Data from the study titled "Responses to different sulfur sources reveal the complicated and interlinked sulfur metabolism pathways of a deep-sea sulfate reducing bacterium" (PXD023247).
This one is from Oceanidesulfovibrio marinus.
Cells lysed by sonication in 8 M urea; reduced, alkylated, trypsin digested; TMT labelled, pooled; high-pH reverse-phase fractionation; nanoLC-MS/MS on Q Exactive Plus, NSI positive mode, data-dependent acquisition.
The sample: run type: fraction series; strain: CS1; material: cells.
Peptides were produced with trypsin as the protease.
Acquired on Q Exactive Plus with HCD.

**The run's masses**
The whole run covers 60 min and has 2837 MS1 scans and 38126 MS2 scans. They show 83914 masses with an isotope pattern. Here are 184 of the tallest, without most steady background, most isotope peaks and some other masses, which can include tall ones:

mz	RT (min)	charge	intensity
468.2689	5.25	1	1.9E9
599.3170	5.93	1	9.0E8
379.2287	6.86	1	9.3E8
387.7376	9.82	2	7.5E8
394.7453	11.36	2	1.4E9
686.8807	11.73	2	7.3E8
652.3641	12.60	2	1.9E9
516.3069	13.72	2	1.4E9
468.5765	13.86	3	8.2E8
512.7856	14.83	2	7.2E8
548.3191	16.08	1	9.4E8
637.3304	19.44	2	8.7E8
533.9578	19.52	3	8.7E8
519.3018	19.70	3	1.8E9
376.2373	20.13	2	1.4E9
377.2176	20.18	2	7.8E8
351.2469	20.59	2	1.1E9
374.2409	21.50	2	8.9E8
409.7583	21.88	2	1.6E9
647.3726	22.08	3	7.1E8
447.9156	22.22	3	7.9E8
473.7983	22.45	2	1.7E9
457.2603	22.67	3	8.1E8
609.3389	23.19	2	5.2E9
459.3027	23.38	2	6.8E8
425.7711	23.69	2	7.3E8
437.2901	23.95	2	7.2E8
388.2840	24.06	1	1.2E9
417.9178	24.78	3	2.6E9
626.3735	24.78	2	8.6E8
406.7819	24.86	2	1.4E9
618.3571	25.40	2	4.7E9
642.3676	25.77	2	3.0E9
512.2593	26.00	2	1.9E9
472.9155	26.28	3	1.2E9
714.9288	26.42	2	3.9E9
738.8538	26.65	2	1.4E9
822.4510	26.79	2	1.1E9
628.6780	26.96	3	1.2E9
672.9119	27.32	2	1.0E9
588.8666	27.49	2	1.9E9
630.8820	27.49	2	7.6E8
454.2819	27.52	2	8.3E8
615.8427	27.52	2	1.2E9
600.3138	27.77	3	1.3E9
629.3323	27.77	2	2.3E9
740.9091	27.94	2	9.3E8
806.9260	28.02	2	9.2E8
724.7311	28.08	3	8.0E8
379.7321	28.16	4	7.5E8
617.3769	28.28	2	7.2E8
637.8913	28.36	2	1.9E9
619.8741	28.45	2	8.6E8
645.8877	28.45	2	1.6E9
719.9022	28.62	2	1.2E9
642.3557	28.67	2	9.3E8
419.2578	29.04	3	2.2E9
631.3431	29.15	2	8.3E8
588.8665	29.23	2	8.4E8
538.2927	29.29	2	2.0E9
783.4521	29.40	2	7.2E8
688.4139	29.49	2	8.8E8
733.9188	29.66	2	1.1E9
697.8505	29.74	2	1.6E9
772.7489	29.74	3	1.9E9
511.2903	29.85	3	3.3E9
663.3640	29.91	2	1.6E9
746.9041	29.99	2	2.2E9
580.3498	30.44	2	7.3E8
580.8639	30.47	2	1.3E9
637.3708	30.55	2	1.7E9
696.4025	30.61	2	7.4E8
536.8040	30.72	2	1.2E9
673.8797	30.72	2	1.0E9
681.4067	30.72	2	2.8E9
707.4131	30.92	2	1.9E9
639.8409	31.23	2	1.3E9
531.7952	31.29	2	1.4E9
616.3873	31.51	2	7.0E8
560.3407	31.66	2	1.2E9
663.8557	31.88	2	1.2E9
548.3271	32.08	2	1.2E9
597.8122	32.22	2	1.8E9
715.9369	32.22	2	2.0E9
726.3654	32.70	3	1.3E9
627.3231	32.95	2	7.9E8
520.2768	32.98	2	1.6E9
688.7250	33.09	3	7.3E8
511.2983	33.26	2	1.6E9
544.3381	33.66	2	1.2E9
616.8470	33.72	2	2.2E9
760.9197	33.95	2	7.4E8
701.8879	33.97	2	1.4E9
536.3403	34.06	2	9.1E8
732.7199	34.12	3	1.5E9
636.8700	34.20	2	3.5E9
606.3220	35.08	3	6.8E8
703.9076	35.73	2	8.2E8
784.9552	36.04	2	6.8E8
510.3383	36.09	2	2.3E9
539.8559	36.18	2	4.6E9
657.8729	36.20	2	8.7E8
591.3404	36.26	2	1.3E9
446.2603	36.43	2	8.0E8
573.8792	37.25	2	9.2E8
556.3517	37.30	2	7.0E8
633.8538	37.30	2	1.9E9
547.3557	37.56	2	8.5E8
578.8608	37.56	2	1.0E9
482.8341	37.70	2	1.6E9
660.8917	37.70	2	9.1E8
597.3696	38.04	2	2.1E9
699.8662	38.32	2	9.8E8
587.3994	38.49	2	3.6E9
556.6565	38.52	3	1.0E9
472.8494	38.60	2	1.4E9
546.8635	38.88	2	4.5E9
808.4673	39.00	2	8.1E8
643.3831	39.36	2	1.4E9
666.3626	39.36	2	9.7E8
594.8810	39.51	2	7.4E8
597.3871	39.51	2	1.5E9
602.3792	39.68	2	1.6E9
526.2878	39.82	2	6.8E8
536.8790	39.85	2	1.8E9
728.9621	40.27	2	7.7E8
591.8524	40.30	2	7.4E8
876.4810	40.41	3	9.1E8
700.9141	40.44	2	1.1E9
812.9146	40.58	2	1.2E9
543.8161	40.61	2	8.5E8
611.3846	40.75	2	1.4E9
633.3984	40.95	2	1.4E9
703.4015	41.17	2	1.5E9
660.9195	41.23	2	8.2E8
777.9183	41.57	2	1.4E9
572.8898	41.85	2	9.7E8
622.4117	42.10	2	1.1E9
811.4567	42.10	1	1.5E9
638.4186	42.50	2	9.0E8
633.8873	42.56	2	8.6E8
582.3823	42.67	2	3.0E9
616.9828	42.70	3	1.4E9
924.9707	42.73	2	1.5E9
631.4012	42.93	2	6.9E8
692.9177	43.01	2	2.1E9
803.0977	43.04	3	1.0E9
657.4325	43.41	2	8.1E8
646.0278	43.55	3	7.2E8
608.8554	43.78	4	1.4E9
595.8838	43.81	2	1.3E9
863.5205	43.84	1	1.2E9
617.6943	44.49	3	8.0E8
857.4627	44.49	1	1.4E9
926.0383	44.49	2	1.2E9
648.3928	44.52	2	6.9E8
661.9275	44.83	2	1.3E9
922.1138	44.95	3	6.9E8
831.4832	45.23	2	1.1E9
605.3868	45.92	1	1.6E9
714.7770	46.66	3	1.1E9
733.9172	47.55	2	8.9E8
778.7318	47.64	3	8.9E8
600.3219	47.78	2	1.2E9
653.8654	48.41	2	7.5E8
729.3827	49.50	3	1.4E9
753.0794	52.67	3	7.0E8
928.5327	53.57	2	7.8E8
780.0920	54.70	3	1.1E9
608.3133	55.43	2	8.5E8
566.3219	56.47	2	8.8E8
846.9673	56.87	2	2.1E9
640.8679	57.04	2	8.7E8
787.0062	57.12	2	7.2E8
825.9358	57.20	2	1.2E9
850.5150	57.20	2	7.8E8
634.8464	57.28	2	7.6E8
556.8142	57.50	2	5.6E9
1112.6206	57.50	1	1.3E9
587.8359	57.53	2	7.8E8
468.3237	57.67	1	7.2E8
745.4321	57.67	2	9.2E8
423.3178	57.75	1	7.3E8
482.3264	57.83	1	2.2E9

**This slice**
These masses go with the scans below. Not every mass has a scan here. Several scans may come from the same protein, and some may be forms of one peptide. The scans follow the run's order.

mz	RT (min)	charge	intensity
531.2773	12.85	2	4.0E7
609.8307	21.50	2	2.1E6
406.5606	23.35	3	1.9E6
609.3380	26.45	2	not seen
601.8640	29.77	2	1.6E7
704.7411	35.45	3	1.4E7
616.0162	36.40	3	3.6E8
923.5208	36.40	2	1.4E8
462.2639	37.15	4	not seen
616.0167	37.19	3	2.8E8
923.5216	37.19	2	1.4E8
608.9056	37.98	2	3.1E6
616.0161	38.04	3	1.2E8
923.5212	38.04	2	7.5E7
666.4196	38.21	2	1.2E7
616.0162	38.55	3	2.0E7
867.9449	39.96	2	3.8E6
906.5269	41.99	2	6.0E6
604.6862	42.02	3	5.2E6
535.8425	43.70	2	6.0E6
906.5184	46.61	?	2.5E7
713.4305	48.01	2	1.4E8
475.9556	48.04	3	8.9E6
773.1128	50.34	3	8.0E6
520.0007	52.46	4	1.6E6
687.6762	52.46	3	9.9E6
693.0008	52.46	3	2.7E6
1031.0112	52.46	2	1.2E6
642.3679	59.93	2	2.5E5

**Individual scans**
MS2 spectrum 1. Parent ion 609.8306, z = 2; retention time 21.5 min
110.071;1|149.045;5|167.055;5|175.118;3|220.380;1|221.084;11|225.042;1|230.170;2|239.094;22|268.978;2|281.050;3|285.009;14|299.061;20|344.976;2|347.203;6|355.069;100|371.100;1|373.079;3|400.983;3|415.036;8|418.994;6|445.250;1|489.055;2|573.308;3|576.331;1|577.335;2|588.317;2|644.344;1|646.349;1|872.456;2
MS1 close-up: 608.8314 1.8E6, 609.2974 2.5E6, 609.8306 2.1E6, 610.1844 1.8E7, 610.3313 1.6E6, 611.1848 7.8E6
Marked peaks: 175.118 (y1), 347.203 (y3), 646.349 (y6), 573.308 (b3), 644.344 (b4), 872.456 (b6), 230.170 (whole tag)
Possible sequences:
1. (tmt)-VEDALN(deam)ATR [65%]
2. anything else [35%]

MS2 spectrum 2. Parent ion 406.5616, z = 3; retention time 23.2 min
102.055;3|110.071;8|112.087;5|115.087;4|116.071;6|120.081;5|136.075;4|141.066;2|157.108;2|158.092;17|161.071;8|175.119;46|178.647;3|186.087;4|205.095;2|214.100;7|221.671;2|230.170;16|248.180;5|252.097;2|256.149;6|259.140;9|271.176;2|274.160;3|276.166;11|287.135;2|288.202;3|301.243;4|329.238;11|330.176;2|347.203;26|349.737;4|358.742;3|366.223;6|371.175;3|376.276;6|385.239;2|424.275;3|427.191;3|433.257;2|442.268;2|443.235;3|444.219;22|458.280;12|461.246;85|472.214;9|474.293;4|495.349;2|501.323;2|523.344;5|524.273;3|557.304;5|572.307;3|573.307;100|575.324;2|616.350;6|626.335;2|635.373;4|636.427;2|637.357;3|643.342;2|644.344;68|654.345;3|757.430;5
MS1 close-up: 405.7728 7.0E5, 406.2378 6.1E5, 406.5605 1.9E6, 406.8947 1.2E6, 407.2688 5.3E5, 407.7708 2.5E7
Marked peaks: 175.119 (y1), 276.166 (y2), 347.203 (y3), 461.246 (y4), 329.238 (b1), 458.280 (b2), 573.307 (b3), 644.344 (b4), 757.430 (b5), 157.108 (y1-18), 158.092 (y1-17), 259.140 (y2-17), 330.176 (y3-17), 443.235 (y4-18), 444.219 (y4-17), 557.304 (y5-17), 626.335 (b4-18), 301.243 (a1), 616.350 (a4), 186.087 (internal-NA), 287.135 (internal-NAT), 102.055 (imm. E), 112.087 (imm. R-17), 230.170 (whole tag)
Possible sequences:
1. (tmt)-VEDALNATR [99%]

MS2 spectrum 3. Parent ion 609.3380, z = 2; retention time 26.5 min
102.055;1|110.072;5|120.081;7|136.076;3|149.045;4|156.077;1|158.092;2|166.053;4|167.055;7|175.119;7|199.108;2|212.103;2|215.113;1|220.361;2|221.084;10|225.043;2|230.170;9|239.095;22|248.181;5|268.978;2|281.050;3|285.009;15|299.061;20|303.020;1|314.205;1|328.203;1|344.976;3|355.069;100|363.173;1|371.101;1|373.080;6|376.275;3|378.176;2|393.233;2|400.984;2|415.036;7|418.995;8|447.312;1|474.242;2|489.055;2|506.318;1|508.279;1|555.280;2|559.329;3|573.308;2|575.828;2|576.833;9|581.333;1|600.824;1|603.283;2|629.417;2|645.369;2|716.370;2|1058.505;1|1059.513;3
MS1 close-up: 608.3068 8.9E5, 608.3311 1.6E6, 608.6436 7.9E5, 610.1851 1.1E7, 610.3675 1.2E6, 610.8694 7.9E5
Marked peaks: 175.119 (y1), 645.369 (y6), 573.308 (b3), 158.092 (y1-17), 600.824 (precursor-17(2+)), 102.055 (imm. E), 230.170 (whole tag)
Possible sequences:
1. (tmt)-VEDALNATR [90%]

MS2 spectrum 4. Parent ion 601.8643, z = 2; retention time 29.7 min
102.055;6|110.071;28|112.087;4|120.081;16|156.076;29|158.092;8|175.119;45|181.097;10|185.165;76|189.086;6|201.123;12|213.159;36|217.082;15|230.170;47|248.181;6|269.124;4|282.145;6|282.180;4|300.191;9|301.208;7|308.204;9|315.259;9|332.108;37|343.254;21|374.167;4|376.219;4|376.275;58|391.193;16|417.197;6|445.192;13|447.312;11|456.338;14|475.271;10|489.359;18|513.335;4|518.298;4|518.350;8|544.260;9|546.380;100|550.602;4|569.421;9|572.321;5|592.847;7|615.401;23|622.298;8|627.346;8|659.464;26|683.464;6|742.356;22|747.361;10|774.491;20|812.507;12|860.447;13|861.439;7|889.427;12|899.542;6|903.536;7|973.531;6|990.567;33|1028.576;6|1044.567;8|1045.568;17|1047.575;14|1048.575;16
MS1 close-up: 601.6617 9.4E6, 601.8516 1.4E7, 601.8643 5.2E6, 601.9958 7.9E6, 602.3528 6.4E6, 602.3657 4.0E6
Marked peaks: 376.275 (y1), 489.359 (y2), 546.380 (y3), 659.464 (y4), 774.491 (y5), 903.536 (y6), 990.567 (y7), 213.159 (b2), 300.191 (b3), 544.260 (b5), 973.531 (y7-17), 282.180 (b3-18), 185.165 (a2), 332.108 (internal-SED), 445.192 (internal-ISED), 102.055 (imm. E), 230.170 (whole tag)
Possible sequences:
1. VISEDIGLK(tmt) [99%]

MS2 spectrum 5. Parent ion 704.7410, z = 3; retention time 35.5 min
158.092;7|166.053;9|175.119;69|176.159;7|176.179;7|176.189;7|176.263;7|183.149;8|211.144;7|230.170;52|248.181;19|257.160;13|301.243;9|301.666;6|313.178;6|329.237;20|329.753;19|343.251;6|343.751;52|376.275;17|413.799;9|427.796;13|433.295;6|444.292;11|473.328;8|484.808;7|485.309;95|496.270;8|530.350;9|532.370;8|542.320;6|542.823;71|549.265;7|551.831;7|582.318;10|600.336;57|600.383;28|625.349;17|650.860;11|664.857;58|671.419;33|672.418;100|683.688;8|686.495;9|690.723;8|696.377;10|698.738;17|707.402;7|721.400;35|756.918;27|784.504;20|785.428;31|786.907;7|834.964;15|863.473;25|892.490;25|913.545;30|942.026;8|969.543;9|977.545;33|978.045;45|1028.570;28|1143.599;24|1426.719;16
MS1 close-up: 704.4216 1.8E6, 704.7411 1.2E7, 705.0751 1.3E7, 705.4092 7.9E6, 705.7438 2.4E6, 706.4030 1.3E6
Marked peaks: 175.119 (y1), 444.292 (y4), 600.383 (y6), 671.419 (y7), 784.504 (y8), 913.545 (y9), 1028.570 (y10), 1143.599 (y11), 1426.719 (y14), 892.490 (y15(2+)), 329.237 (b1), 686.495 (b2), 343.751 (b2(2+)), 427.796 (b4(2+)), 485.309 (b5(2+)), 542.823 (b6(2+)), 600.336 (b7(2+)), 664.857 (b8(2+)), 721.400 (b9(2+)), 756.918 (b10(2+)), 785.428 (b11(2+)), 834.964 (b12(2+)), 863.473 (b13(2+)), 969.543 (b15(2+)), 158.092 (y1-17), 257.160 (y2-17), 301.243 (a1), 698.738 (precursor-18(3+)), 230.170 (whole tag)
Possible sequences:
1. (tmt)-VK(tmt)PADDDELAGVGIVR [99%]

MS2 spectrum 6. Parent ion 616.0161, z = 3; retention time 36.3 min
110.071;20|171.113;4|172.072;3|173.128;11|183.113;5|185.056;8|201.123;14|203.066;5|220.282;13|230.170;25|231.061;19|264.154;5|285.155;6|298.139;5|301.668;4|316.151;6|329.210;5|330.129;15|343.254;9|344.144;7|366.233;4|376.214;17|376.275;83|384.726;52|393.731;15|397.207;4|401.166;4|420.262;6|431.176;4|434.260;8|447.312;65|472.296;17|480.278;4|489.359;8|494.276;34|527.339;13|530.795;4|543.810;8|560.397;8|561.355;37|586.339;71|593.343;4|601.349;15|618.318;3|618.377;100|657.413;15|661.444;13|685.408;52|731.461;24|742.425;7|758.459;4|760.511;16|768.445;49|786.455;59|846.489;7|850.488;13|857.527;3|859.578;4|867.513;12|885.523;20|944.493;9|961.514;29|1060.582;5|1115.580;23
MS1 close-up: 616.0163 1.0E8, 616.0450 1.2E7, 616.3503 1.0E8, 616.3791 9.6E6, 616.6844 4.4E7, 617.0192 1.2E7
Marked peaks: 376.275 (y1), 447.312 (y2), 561.355 (y3), 618.377 (y4), 731.461 (y5), 366.233 (y5(2+)), 846.489 (y6), 961.514 (y7), 1060.582 (y8), 530.795 (y8(2+)), 343.254 (b1), 472.296 (b2), 586.339 (b3), 685.408 (b4), 786.455 (b5), 885.523 (b6), 1115.580 (b8), 601.349 (y4-17), 944.493 (y7-17), 768.445 (b5-18), 867.513 (b6-18), 657.413 (a4), 758.459 (a5), 857.527 (a6), 171.113 (internal-LG), 172.072 (internal-GN), 173.128 (internal-VT-28), 183.113 (internal-VT-18), 201.123 (internal-VT), 203.066 (internal-N(deam)D-28), 231.061 (internal-N(deam)D), 285.155 (internal-LGN), 298.139 (internal-TVN(deam)-18), 316.151 (internal-TVN(deam)), 330.129 (internal-VN(deam)D), 344.144 (internal-N(deam)DL), 401.166 (internal-N(deam)DLG), 431.176 (internal-TVN(deam)D), 230.170 (whole tag)
Possible sequences:
1. (tmt)-LENVTVN(deam)DLGNAK(tmt) [98%]

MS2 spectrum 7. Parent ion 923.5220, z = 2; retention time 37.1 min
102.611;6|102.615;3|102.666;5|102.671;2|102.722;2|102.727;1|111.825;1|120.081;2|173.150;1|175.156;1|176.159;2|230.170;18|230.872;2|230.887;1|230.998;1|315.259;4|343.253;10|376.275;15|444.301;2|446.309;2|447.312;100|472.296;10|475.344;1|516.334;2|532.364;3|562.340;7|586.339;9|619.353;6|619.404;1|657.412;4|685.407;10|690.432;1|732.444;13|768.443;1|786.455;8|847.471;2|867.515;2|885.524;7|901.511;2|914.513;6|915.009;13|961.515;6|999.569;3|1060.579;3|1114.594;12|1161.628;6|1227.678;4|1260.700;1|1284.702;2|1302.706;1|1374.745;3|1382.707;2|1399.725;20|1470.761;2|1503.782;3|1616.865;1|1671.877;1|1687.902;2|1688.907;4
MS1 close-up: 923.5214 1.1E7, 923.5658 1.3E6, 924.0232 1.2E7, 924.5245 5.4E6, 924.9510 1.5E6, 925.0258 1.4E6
Same neutral mass as scan 6, in a different charge state. A modification may sit on another residue here, which would move the fragments between the two sites. The peaks in common include that scan's b3, b4, b5, b6, y1, y2, y7 and y8.
Marked peaks: 376.275 (y1), 447.312 (y2), 562.340 (y3), 732.444 (y5), 847.471 (y6), 961.515 (y7), 1060.579 (y8), 1161.628 (y9), 1260.700 (y10), 1374.745 (y11), 1503.782 (y12), 343.253 (b1), 472.296 (b2), 586.339 (b3), 685.407 (b4), 786.455 (b5), 885.524 (b6), 999.569 (b7), 1114.594 (b8), 1227.678 (b9), 1284.702 (b10), 1399.725 (b11), 1470.761 (b12), 768.443 (b5-18), 867.515 (b6-18), 1382.707 (b11-17), 315.259 (a1), 444.301 (a2), 657.412 (a4), 914.513 (precursor-18(2+)), 915.009 (precursor-17(2+)), 230.170 (whole tag)
Possible sequences:
1. (tmt)-LENVTVNDLGN(deam)AK(tmt) [99%]

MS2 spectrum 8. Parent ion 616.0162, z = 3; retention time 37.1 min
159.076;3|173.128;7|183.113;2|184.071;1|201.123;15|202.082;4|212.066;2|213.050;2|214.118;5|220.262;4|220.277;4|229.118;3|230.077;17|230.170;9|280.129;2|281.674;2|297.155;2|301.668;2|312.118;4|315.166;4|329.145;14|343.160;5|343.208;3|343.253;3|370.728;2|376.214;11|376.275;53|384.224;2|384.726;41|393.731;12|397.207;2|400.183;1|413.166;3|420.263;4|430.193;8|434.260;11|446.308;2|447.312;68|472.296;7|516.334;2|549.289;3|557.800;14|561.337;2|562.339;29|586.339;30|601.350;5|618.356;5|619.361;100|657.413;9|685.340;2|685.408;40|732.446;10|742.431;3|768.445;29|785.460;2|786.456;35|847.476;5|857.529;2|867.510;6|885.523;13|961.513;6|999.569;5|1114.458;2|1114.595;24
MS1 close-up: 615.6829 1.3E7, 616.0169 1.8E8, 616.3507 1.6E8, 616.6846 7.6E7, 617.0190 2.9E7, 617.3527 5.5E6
Same precursor as scan 6. A modification may sit on another residue here, which would move the fragments between the two sites. The peaks in common include that scan's b2, b3, b4, b5, b6, y1, y2 and y7.
Marked peaks: 376.275 (y1), 447.312 (y2), 562.339 (y3), 281.674 (y3(2+)), 619.361 (y4), 732.446 (y5), 847.476 (y6), 961.513 (y7), 343.253 (b1), 472.296 (b2), 586.339 (b3), 685.408 (b4), 786.456 (b5), 885.523 (b6), 999.569 (b7), 1114.595 (b8), 601.350 (y4-18), 301.668 (y4-17(2+)), 768.445 (b5-18), 867.510 (b6-18), 657.413 (a4), 857.529 (a6), 173.128 (internal-VT-28), 183.113 (internal-VT-18), 201.123 (internal-VT), 202.082 (internal-ND-28), 214.118 (internal-NV), 229.118 (internal-DL), 230.077 (internal-ND), 297.155 (internal-NVT-18), 315.166 (internal-NVT), 329.145 (internal-VND), 343.160 (internal-ENV), 400.183 (internal-NDLG), 430.193 (internal-TVND), 230.170 (whole tag)
Possible sequences:
1. (tmt)-LENVTVNDLGN(deam)AK(tmt) [99%]

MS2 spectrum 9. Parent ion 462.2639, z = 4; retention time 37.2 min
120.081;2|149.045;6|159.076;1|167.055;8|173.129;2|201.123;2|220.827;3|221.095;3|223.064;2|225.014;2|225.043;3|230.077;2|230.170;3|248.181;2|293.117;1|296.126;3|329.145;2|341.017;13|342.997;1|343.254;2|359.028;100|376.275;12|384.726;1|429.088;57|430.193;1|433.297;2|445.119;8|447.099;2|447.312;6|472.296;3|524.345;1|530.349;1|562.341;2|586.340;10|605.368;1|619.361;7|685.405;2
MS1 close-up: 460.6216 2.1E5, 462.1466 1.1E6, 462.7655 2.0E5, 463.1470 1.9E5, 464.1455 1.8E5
The same neutral mass as scan 6, at another charge. A modification may sit on another residue here, which would move the fragments between the two sites. Shared peaks include that scan's b1, b2, b3, b4, y1 and y2.
Marked peaks: 376.275 (y1), 447.312 (y2), 562.341 (y3), 619.361 (y4), 343.254 (b1), 472.296 (b2), 586.340 (b3), 685.405 (b4), 230.170 (whole tag)
Possible sequences:
1. (tmt)-LENVTVNDLGN(deam)AK(tmt) [98%]

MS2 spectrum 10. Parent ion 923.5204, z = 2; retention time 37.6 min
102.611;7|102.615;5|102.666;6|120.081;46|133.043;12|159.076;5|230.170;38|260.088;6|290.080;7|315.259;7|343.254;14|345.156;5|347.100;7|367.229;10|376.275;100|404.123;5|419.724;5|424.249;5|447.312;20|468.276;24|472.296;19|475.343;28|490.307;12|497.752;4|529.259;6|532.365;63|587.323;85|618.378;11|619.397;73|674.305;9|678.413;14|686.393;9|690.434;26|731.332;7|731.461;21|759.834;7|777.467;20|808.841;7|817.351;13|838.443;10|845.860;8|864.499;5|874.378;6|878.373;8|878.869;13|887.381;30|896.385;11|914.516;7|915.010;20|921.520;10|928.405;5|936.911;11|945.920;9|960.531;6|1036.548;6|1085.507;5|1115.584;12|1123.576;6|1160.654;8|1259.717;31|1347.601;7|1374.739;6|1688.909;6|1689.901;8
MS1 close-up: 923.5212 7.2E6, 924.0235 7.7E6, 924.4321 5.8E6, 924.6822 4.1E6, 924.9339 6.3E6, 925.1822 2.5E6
Same neutral mass as scan 6, at another charge. A modification may sit on another residue here, which would move the fragments between the two sites. Shared peaks include that scan's b1, b2, b8, y1, y2, y4 and y5.
Marked peaks: 376.275 (y1), 447.312 (y2), 618.378 (y4), 731.461 (y5), 960.531 (y7), 1160.654 (y9), 1259.717 (y10), 1374.739 (y11), 343.254 (b1), 472.296 (b2), 587.323 (b3), 686.393 (b4), 1115.584 (b8), 315.259 (a1), 914.516 (precursor-18(2+)), 915.010 (precursor-17(2+)), 230.170 (whole tag)
Possible sequences:
1. (tmt)-LEN(deam)VTVNDLGNAK(tmt) [99%]

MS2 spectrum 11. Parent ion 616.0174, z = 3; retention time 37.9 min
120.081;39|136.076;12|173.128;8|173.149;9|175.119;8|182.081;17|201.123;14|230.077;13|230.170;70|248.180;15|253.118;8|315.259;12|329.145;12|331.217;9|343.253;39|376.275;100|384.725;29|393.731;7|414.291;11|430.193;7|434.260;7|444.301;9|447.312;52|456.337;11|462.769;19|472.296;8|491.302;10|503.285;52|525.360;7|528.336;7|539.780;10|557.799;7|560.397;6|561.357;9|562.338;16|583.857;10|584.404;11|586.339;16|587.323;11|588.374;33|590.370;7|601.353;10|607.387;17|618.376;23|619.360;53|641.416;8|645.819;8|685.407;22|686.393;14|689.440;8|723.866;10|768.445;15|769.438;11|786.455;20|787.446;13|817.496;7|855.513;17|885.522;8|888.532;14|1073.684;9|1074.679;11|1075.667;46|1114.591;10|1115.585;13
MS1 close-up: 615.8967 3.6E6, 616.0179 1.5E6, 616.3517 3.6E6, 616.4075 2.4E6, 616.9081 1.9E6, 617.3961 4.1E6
Same neutral mass as scan 7, in a different charge state. Shared peaks include that scan's b3, b4, b5, b6, b8, y1, y2 and y3.
Marked peaks: 376.275 (y1), 447.312 (y2), 562.338 (y3), 619.360 (y4), 343.253 (b1), 472.296 (b2), 586.339 (b3), 685.407 (b4), 786.455 (b5), 885.522 (b6), 1114.591 (b8), 601.353 (y4-18), 768.445 (b5-18), 315.259 (a1), 444.301 (a2), 329.145 (internal-VND), 430.193 (internal-TVND), 230.170 (whole tag), 1115.585 (b8 isotope)
Possible sequences:
1. (tmt)-LENVTVNDLGN(deam)AK(tmt) [95%]

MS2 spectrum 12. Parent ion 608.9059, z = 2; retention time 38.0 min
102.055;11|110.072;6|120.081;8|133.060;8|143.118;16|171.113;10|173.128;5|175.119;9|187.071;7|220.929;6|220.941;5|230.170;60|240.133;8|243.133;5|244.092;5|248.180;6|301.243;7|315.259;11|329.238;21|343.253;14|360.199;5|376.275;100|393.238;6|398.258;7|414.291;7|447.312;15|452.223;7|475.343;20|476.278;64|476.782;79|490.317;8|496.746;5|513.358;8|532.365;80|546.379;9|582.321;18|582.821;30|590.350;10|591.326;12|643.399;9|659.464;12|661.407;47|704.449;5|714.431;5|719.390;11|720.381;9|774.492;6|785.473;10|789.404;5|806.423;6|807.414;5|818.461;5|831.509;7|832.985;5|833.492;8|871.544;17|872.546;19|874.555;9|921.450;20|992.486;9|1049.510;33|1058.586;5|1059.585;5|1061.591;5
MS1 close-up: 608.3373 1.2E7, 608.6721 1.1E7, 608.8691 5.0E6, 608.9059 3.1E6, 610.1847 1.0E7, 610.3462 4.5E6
Marked peaks: 376.275 (y1), 490.317 (y3), 704.449 (y5), 874.555 (y7), 343.253 (b1), 414.291 (b2), 513.358 (b3), 315.259 (a1), 230.170 (whole tag)
Possible sequences:
1. (tmt)-IAVLTGGK(tmt) [95%]

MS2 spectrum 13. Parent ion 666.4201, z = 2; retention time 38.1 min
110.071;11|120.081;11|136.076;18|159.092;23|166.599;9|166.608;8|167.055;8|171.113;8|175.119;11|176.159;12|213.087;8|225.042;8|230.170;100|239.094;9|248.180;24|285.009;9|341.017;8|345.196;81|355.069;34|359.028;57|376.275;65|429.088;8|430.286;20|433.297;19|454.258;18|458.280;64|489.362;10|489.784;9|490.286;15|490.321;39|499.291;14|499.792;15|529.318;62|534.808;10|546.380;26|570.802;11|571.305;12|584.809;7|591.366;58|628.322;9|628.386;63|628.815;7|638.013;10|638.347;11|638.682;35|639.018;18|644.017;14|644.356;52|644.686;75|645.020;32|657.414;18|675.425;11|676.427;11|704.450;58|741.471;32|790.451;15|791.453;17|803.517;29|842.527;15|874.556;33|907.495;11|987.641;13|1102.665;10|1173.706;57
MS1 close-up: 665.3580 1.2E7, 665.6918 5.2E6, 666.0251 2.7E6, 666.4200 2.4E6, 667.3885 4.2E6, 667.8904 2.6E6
Relative to scan 12, this peptide measures about 115.03 Da heavier. Recurring here: scan 12's y1, y3, y5 and y7. Shifted by that mass: that scan's b1 to 458.280 (b2 here), b2 to 529.318 (b3 here), b3 to 628.386 (b4 here).
Marked peaks: 376.275 (y1), 433.297 (y2), 490.321 (y3), 591.366 (y4), 704.450 (y5), 803.517 (y6), 874.556 (y7), 987.641 (y8), 345.196 (b1), 458.280 (b2), 529.318 (b3), 628.386 (b4), 741.471 (b5), 430.286 (a2), 657.414 (precursor-18(2+)), 171.113 (internal-AV), 230.170 (whole tag)
Possible sequences:
1. (tmt)-DIAVLTGGK(tmt) [99%]

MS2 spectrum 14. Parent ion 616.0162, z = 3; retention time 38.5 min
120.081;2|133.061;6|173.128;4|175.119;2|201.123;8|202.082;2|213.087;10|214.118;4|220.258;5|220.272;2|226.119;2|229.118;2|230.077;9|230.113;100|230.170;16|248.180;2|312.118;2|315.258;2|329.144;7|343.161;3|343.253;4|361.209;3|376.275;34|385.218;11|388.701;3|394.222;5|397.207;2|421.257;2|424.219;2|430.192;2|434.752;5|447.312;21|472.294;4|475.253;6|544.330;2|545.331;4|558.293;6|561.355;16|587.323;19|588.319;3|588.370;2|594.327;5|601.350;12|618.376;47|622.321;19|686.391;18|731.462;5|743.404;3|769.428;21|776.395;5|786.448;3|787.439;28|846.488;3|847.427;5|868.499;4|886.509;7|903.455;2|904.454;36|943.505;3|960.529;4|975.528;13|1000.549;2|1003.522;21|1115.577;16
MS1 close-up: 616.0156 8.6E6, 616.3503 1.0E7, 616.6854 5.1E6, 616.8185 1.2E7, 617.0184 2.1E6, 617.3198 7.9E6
The same precursor as scan 8. A modification may sit on another residue here, which would move the fragments between the two sites. The peaks in common include that scan's b1, b2, y1 and y2.
Marked peaks: 376.275 (y1), 447.312 (y2), 561.355 (y3), 618.376 (y4), 731.462 (y5), 846.488 (y6), 960.529 (y7), 343.253 (b1), 472.294 (b2), 587.323 (b3), 686.391 (b4), 787.439 (b5), 886.509 (b6), 1000.549 (b7), 1115.577 (b8), 544.330 (y3-17), 601.350 (y4-17), 943.505 (y7-17), 769.428 (b5-18), 868.499 (b6-18), 315.258 (a1), 173.128 (internal-VT-28), 201.123 (internal-VT), 202.082 (internal-ND-28), 214.118 (internal-VN), 229.118 (internal-DL), 230.077 (internal-ND), 329.144 (internal-VND), 343.161 (internal-NDL), 430.192 (internal-TVND), 230.170 (whole tag)
Possible sequences:
1. (tmt)-LEN(deam)VTVNDLGNAK(tmt) [99%]

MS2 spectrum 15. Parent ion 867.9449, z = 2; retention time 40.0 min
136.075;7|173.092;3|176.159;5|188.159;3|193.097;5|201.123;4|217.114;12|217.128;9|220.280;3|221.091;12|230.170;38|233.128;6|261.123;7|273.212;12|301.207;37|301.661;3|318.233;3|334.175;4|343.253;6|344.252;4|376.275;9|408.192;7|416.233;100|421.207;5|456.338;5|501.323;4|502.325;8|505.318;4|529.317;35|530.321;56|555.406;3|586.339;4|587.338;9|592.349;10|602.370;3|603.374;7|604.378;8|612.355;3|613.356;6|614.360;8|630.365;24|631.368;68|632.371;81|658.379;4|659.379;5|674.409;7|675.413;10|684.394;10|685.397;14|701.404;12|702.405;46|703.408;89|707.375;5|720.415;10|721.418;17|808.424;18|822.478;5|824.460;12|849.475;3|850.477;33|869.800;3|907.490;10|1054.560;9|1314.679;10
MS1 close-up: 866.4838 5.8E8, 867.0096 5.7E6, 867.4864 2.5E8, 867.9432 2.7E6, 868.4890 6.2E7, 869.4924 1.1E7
Marked peaks: 376.275 (y1), 505.318 (y2), 592.349 (y3), 707.375 (y4), 808.424 (y5), 907.490 (y6), 1054.560 (y7), 1314.679 (y9), 221.091 (b2), 334.175 (b3), 421.207 (b4), 193.097 (a2), 136.075 (imm. Y), 230.170 (whole tag)
Possible sequences:
1. GYLSPYFVTDSEK(tmt) [90%]

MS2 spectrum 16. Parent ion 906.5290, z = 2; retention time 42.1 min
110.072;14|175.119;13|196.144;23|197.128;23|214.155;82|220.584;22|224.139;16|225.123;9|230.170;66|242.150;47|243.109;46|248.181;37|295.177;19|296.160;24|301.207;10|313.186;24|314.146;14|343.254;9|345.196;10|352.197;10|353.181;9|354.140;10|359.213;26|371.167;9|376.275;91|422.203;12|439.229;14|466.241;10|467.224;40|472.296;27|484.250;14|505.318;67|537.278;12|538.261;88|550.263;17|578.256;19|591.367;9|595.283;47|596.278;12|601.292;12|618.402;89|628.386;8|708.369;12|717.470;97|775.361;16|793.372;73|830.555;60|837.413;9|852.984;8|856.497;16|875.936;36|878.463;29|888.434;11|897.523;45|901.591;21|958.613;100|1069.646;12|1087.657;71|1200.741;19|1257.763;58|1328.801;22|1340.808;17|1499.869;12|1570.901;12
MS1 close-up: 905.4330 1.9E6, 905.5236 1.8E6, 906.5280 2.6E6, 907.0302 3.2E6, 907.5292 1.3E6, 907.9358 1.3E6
Marked peaks: 376.275 (y1), 505.318 (y2), 618.402 (y3), 717.470 (y4), 830.555 (y5), 901.591 (y6), 958.613 (y7), 1087.657 (y8), 1200.741 (y9), 1257.763 (y10), 1328.801 (y11), 1499.869 (y13), 1570.901 (y14), 242.150 (b2), 313.186 (b3), 484.250 (b5), 1069.646 (y8-18), 224.139 (b2-18), 225.123 (b2-17), 295.177 (b3-18), 296.160 (b3-17), 352.197 (b4-18), 353.181 (b4-17), 466.241 (b5-18), 467.224 (b5-17), 537.278 (b6-18), 538.261 (b6-17), 595.283 (b7-17), 708.369 (b8-17), 837.413 (b9-17), 214.155 (a2), 897.523 (precursor-18(2+)), 243.109 (internal-AGN), 314.146 (internal-AGNA), 230.170 (whole tag)
Possible sequences:
1. QIAGNAGLEGAIVLEK(tmt) [99%]

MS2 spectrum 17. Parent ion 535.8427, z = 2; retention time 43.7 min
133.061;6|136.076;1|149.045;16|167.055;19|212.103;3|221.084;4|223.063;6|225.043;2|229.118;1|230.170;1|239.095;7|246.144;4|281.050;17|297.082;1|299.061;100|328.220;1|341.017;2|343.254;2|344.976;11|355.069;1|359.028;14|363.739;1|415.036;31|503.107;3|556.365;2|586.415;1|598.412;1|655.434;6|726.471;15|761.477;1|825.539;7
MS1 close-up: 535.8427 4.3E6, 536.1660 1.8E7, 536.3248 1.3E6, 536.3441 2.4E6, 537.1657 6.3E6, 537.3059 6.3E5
Marked peaks: 133.061 (y1), 246.144 (y2), 343.254 (b1), 556.365 (b4), 655.434 (b5), 726.471 (b6), 825.539 (b7), 229.118 (y2-17), 230.170 (whole tag)
Possible sequences:
1. (tmt)-IVGGVAVIN [90%]

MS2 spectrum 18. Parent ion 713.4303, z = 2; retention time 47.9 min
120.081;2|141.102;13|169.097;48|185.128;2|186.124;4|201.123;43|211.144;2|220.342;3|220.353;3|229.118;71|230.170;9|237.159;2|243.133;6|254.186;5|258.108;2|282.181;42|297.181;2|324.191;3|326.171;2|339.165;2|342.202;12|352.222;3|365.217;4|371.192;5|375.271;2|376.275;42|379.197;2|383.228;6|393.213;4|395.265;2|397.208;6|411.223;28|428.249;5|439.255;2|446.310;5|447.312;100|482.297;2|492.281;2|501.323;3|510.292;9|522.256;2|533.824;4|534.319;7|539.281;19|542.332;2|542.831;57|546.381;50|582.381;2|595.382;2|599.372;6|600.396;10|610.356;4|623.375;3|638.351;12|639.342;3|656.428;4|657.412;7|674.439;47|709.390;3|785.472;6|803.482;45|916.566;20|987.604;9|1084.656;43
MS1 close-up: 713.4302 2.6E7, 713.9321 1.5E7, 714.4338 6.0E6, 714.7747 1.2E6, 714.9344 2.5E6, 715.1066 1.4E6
Marked peaks: 376.275 (y1), 447.312 (y2), 546.381 (y3), 674.439 (y4), 803.482 (y5), 916.566 (y6), 987.604 (y7), 1084.656 (y8), 542.831 (y8(2+)), 599.372 (y9(2+)), 229.118 (b2), 342.202 (b3), 439.255 (b4), 510.292 (b5), 623.375 (b6), 656.428 (y4-18), 657.412 (y4-17), 785.472 (y5-18), 533.824 (y8-18(2+)), 534.319 (y8-17(2+)), 324.191 (b3-18), 492.281 (b5-18), 201.123 (a2), 482.297 (a5), 595.382 (a6), 141.102 (internal-PA-28), 169.097 (internal-PA), 185.128 (internal-AL), 211.144 (internal-LP), 243.133 (internal-LE), 258.108 (internal-EQ), 282.181 (internal-LPA), 371.192 (internal-LEQ), 395.265 (internal-LLPA), 411.223 (internal-PALE), 539.281 (internal-PALEQ), 638.351 (internal-PALEQV), 230.170 (whole tag)
Possible sequences:
1. DLLPALEQVAK(tmt) [99%]

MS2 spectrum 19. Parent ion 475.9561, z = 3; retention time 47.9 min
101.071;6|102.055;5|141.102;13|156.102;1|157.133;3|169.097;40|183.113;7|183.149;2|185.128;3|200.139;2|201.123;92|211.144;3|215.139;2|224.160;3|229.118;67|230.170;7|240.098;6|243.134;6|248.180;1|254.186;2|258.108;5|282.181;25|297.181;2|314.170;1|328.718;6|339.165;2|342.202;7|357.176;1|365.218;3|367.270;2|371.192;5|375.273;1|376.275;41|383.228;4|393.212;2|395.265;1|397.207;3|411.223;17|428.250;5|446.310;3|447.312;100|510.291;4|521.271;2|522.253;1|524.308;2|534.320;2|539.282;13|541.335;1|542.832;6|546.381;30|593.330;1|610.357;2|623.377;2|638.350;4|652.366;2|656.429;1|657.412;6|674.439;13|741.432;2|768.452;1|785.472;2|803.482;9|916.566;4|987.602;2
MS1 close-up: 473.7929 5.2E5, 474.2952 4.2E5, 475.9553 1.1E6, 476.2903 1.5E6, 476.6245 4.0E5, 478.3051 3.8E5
Same neutral mass as scan 18, in a different charge state and at about the same time. Shared peaks include that scan's y1, y2, y3, y4, y5, y6, y7 and y8(2+).
Marked peaks: 376.275 (y1), 447.312 (y2), 224.160 (y2(2+)), 546.381 (y3), 674.439 (y4), 803.482 (y5), 916.566 (y6), 987.602 (y7), 542.832 (y8(2+)), 229.118 (b2), 342.202 (b3), 510.291 (b5), 623.377 (b6), 656.429 (y4-18), 657.412 (y4-17), 785.472 (y5-18), 534.320 (y8-17(2+)), 201.123 (a2), 141.102 (internal-PA-28), 157.133 (internal-AL-28), 169.097 (internal-PA), 183.149 (internal-LP-28), 185.128 (internal-AL), 211.144 (internal-LP), 215.139 (internal-LE-28), 240.098 (internal-EQ-18), 243.134 (internal-LE), 258.108 (internal-EQ), 282.181 (internal-LPA), 314.170 (internal-ALE), 339.165 (internal-EQV-18), 357.176 (internal-EQV), 371.192 (internal-LEQ), 395.265 (internal-LLPA), 411.223 (internal-PALE), 539.282 (internal-PALEQ), 638.350 (internal-PALEQV), 101.071 (imm. Q), 102.055 (imm. E), 230.170 (whole tag)
Possible sequences:
1. DLLPALEQVAK(tmt) [99%]

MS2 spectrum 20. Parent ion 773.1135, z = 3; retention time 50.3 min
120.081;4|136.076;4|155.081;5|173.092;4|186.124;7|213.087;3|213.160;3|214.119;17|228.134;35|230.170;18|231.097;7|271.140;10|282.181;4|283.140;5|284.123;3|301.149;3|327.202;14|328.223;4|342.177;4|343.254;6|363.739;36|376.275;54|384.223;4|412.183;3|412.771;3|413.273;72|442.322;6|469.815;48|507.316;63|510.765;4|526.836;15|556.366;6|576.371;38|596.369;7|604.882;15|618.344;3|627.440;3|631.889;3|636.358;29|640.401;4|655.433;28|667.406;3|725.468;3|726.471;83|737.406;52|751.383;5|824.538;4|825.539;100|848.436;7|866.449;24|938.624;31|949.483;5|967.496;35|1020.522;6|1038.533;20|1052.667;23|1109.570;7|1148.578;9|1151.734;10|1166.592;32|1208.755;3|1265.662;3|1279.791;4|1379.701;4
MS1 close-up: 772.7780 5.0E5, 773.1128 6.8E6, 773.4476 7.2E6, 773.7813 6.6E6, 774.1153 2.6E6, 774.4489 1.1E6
Compared with scan 17, this peptide measures about 1246.65 Da heavier. Shared peaks include that scan's b1, b4, b5, b6 and b7. Shifted by that mass: scan 17's y1 to 1379.701 (y11 here).
Marked peaks: 376.275 (y1), 507.316 (y2), 636.358 (y3), 737.406 (y4), 866.449 (y5), 967.496 (y6), 1038.533 (y7), 1109.570 (y8), 1166.592 (y9), 1265.662 (y10), 1379.701 (y11), 343.254 (b1), 442.322 (b2), 556.366 (b4), 655.433 (b5), 726.471 (b6), 825.539 (b7), 938.624 (b8), 1052.667 (b9), 1151.734 (b10), 1208.755 (b11), 1279.791 (b12), 618.344 (y3-18), 848.436 (y5-18), 949.483 (y6-18), 1020.522 (y7-18), 510.765 (y7-18(2+)), 1148.578 (y9-18), 627.440 (a5), 155.081 (internal-AT-18), 173.092 (internal-AT), 186.124 (internal-NV-28), 213.087 (internal-TE-18), 213.160 (internal-VI), 214.119 (internal-NV), 228.134 (internal-IN), 231.097 (internal-TE), 271.140 (internal-NVG), 301.149 (internal-GAAT), 327.202 (internal-VIN), 342.177 (internal-NVGA), 384.223 (internal-INVG), 230.170 (whole tag)
Possible sequences:
1. (tmt)-IVGGVAVINVGAATETEMK(tmt) [99%]

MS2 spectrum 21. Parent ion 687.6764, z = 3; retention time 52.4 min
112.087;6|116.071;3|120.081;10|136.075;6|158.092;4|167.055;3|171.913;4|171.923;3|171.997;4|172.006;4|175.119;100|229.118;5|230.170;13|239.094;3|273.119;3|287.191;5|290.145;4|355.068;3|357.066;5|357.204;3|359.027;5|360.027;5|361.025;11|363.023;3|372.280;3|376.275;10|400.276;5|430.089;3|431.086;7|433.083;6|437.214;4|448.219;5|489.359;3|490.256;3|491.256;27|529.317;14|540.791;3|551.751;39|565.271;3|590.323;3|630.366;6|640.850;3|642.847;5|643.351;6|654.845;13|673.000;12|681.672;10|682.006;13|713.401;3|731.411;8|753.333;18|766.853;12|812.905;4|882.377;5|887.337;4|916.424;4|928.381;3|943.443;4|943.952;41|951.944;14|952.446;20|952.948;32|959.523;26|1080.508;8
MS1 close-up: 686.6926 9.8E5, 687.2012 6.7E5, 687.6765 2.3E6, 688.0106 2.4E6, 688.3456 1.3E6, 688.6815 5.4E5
Marked peaks: 175.119 (y1), 290.145 (y2), 437.214 (y3), 565.271 (y4), 753.333 (y6), 882.377 (y7), 1080.508 (y9), 766.853 (y13(2+)), 287.191 (b1), 400.276 (b2), 529.317 (b3), 630.366 (b4), 731.411 (b5), 158.092 (y1-17), 273.119 (y2-17), 713.401 (b5-18), 372.280 (a2), 681.672 (precursor-18(3+)), 112.087 (imm. R-17), 120.081 (imm. F), 230.170 (whole tag), 682.006 (precursor-18(3+) isotope)
Possible sequences:
1. (tmt)-GLETTLDVVEGMQFDR with a sodium ion in place of a proton (+21.982 Da); the site is not settled [90%]

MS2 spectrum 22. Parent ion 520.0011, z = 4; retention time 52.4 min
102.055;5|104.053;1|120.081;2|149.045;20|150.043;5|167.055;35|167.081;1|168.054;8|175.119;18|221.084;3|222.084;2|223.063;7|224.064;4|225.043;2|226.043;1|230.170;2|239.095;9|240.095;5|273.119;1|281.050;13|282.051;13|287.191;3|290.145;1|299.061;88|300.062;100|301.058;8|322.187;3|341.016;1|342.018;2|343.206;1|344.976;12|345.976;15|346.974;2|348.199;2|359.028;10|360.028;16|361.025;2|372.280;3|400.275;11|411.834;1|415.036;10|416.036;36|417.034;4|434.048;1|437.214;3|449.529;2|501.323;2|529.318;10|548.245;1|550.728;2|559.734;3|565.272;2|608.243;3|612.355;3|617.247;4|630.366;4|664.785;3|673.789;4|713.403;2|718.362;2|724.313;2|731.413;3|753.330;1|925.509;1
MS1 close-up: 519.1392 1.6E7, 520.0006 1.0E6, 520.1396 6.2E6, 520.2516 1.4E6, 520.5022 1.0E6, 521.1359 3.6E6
Compared with scan 21, the neutral mass is about 15.97 Da heavier. The peaks in common include that scan's b3, b4, b5, y1, y2, y3, y4 and y6.
Marked peaks: 175.119 (y1), 290.145 (y2), 437.214 (y3), 565.272 (y4), 753.330 (y6), 559.734 (y9(2+)), 617.247 (y10(2+)), 673.789 (y11(2+)), 724.313 (y12(2+)), 287.191 (b1), 400.275 (b2), 529.318 (b3), 630.366 (b4), 731.413 (b5), 273.119 (y2-17), 548.245 (y4-17), 550.728 (y9-18(2+)), 608.243 (y10-18(2+)), 664.785 (y11-18(2+)), 612.355 (b4-18), 713.403 (b5-18), 372.280 (a2), 501.323 (a3), 102.055 (imm. E), 104.053 (imm. M), 120.081 (imm. F), 230.170 (whole tag)
Possible sequences:
1. (tmt)-GLETTLDVVEGMQFDR plus a calcium ion in place of two protons (+37.947 Da), site not determined [90%]

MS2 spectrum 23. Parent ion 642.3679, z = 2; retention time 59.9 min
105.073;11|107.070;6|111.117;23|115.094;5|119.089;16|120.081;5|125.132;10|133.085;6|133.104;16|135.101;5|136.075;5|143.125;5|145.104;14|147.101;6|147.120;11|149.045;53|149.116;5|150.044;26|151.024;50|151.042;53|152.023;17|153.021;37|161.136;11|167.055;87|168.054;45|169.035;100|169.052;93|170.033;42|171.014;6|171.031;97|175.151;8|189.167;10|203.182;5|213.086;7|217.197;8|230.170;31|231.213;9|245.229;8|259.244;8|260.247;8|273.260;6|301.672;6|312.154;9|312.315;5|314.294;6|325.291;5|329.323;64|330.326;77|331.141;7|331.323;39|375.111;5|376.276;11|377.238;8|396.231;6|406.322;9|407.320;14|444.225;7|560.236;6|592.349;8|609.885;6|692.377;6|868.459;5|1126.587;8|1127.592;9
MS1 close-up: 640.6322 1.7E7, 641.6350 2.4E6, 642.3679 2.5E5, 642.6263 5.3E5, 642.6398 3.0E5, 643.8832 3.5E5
Marked peaks: -
Possible sequences: unknown

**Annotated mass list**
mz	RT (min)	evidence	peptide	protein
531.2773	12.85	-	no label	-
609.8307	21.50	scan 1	(tmt)-VEDALN(deam)ATR (uncertain)	groL, if the peptide is right
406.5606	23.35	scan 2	(tmt)-VEDALNATR	groL
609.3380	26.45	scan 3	(tmt)-VEDALNATR	groL
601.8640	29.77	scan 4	VISEDIGLK(tmt)	groL
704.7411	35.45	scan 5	(tmt)-VK(tmt)PADDDELAGVGIVR	groL
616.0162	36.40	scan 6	(tmt)-LENVTVN(deam)DLGNAK(tmt)	groL
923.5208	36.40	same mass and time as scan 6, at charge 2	(tmt)-LENVTVN(deam)DLGNAK(tmt)	groL
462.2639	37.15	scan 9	(tmt)-LENVTVNDLGN(deam)AK(tmt)	groL
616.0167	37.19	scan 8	(tmt)-LENVTVNDLGN(deam)AK(tmt)	groL
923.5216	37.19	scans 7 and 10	(tmt)-LENVTVNDLGN(deam)AK(tmt)	groL
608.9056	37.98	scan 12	(tmt)-IAVLTGGK(tmt)	groL
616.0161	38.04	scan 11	(tmt)-LENVTVNDLGN(deam)AK(tmt)	groL
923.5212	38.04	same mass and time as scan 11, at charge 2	(tmt)-LENVTVNDLGN(deam)AK(tmt)	groL
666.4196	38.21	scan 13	(tmt)-DIAVLTGGK(tmt)	groL
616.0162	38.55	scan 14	(tmt)-LEN(deam)VTVNDLGNAK(tmt)	groL
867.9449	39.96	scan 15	GYLSPYFVTDSEK(tmt)	groL
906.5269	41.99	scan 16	QIAGNAGLEGAIVLEK(tmt)	groL
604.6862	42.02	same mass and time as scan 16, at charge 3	QIAGNAGLEGAIVLEK(tmt)	groL
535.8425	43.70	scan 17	(tmt)-IVGGVAVIN	groL
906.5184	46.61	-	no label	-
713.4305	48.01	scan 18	DLLPALEQVAK(tmt)	groL
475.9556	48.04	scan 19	DLLPALEQVAK(tmt)	groL
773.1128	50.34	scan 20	(tmt)-IVGGVAVINVGAATETEMK(tmt)	groL
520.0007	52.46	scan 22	(tmt)-GLETTLDVVEGMQFDR, carrying a calcium ion in place of two protons (+37.947 Da) at an undetermined site	groL
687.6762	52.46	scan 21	(tmt)-GLETTLDVVEGMQFDR with a sodium ion in place of a proton (+21.982 Da) (unlocalised)	groL
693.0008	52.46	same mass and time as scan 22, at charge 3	(tmt)-GLETTLDVVEGMQFDR plus a calcium ion in place of two protons (+37.947 Da), site not determined	groL
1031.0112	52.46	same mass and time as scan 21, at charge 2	(tmt)-GLETTLDVVEGMQFDR + a sodium ion in place of a proton (+21.982 Da) (site open)	groL
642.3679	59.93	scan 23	no label	-

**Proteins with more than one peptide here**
- Scans 2, 3, 4, 5, 6, 7, 8, 9, 10, 11, 12, 13, 14, 15, 16, 17, 18, 19, 20, 21 and 22: 12 peptides of Chaperonin GroEL (groL, A0A6P1ZMB9). These scans cover residues 181-209, 231-241, 290-320, 371-389, 395-403, 428-443 and 452-467 of its 548 residues. Scan 1 may belong here too.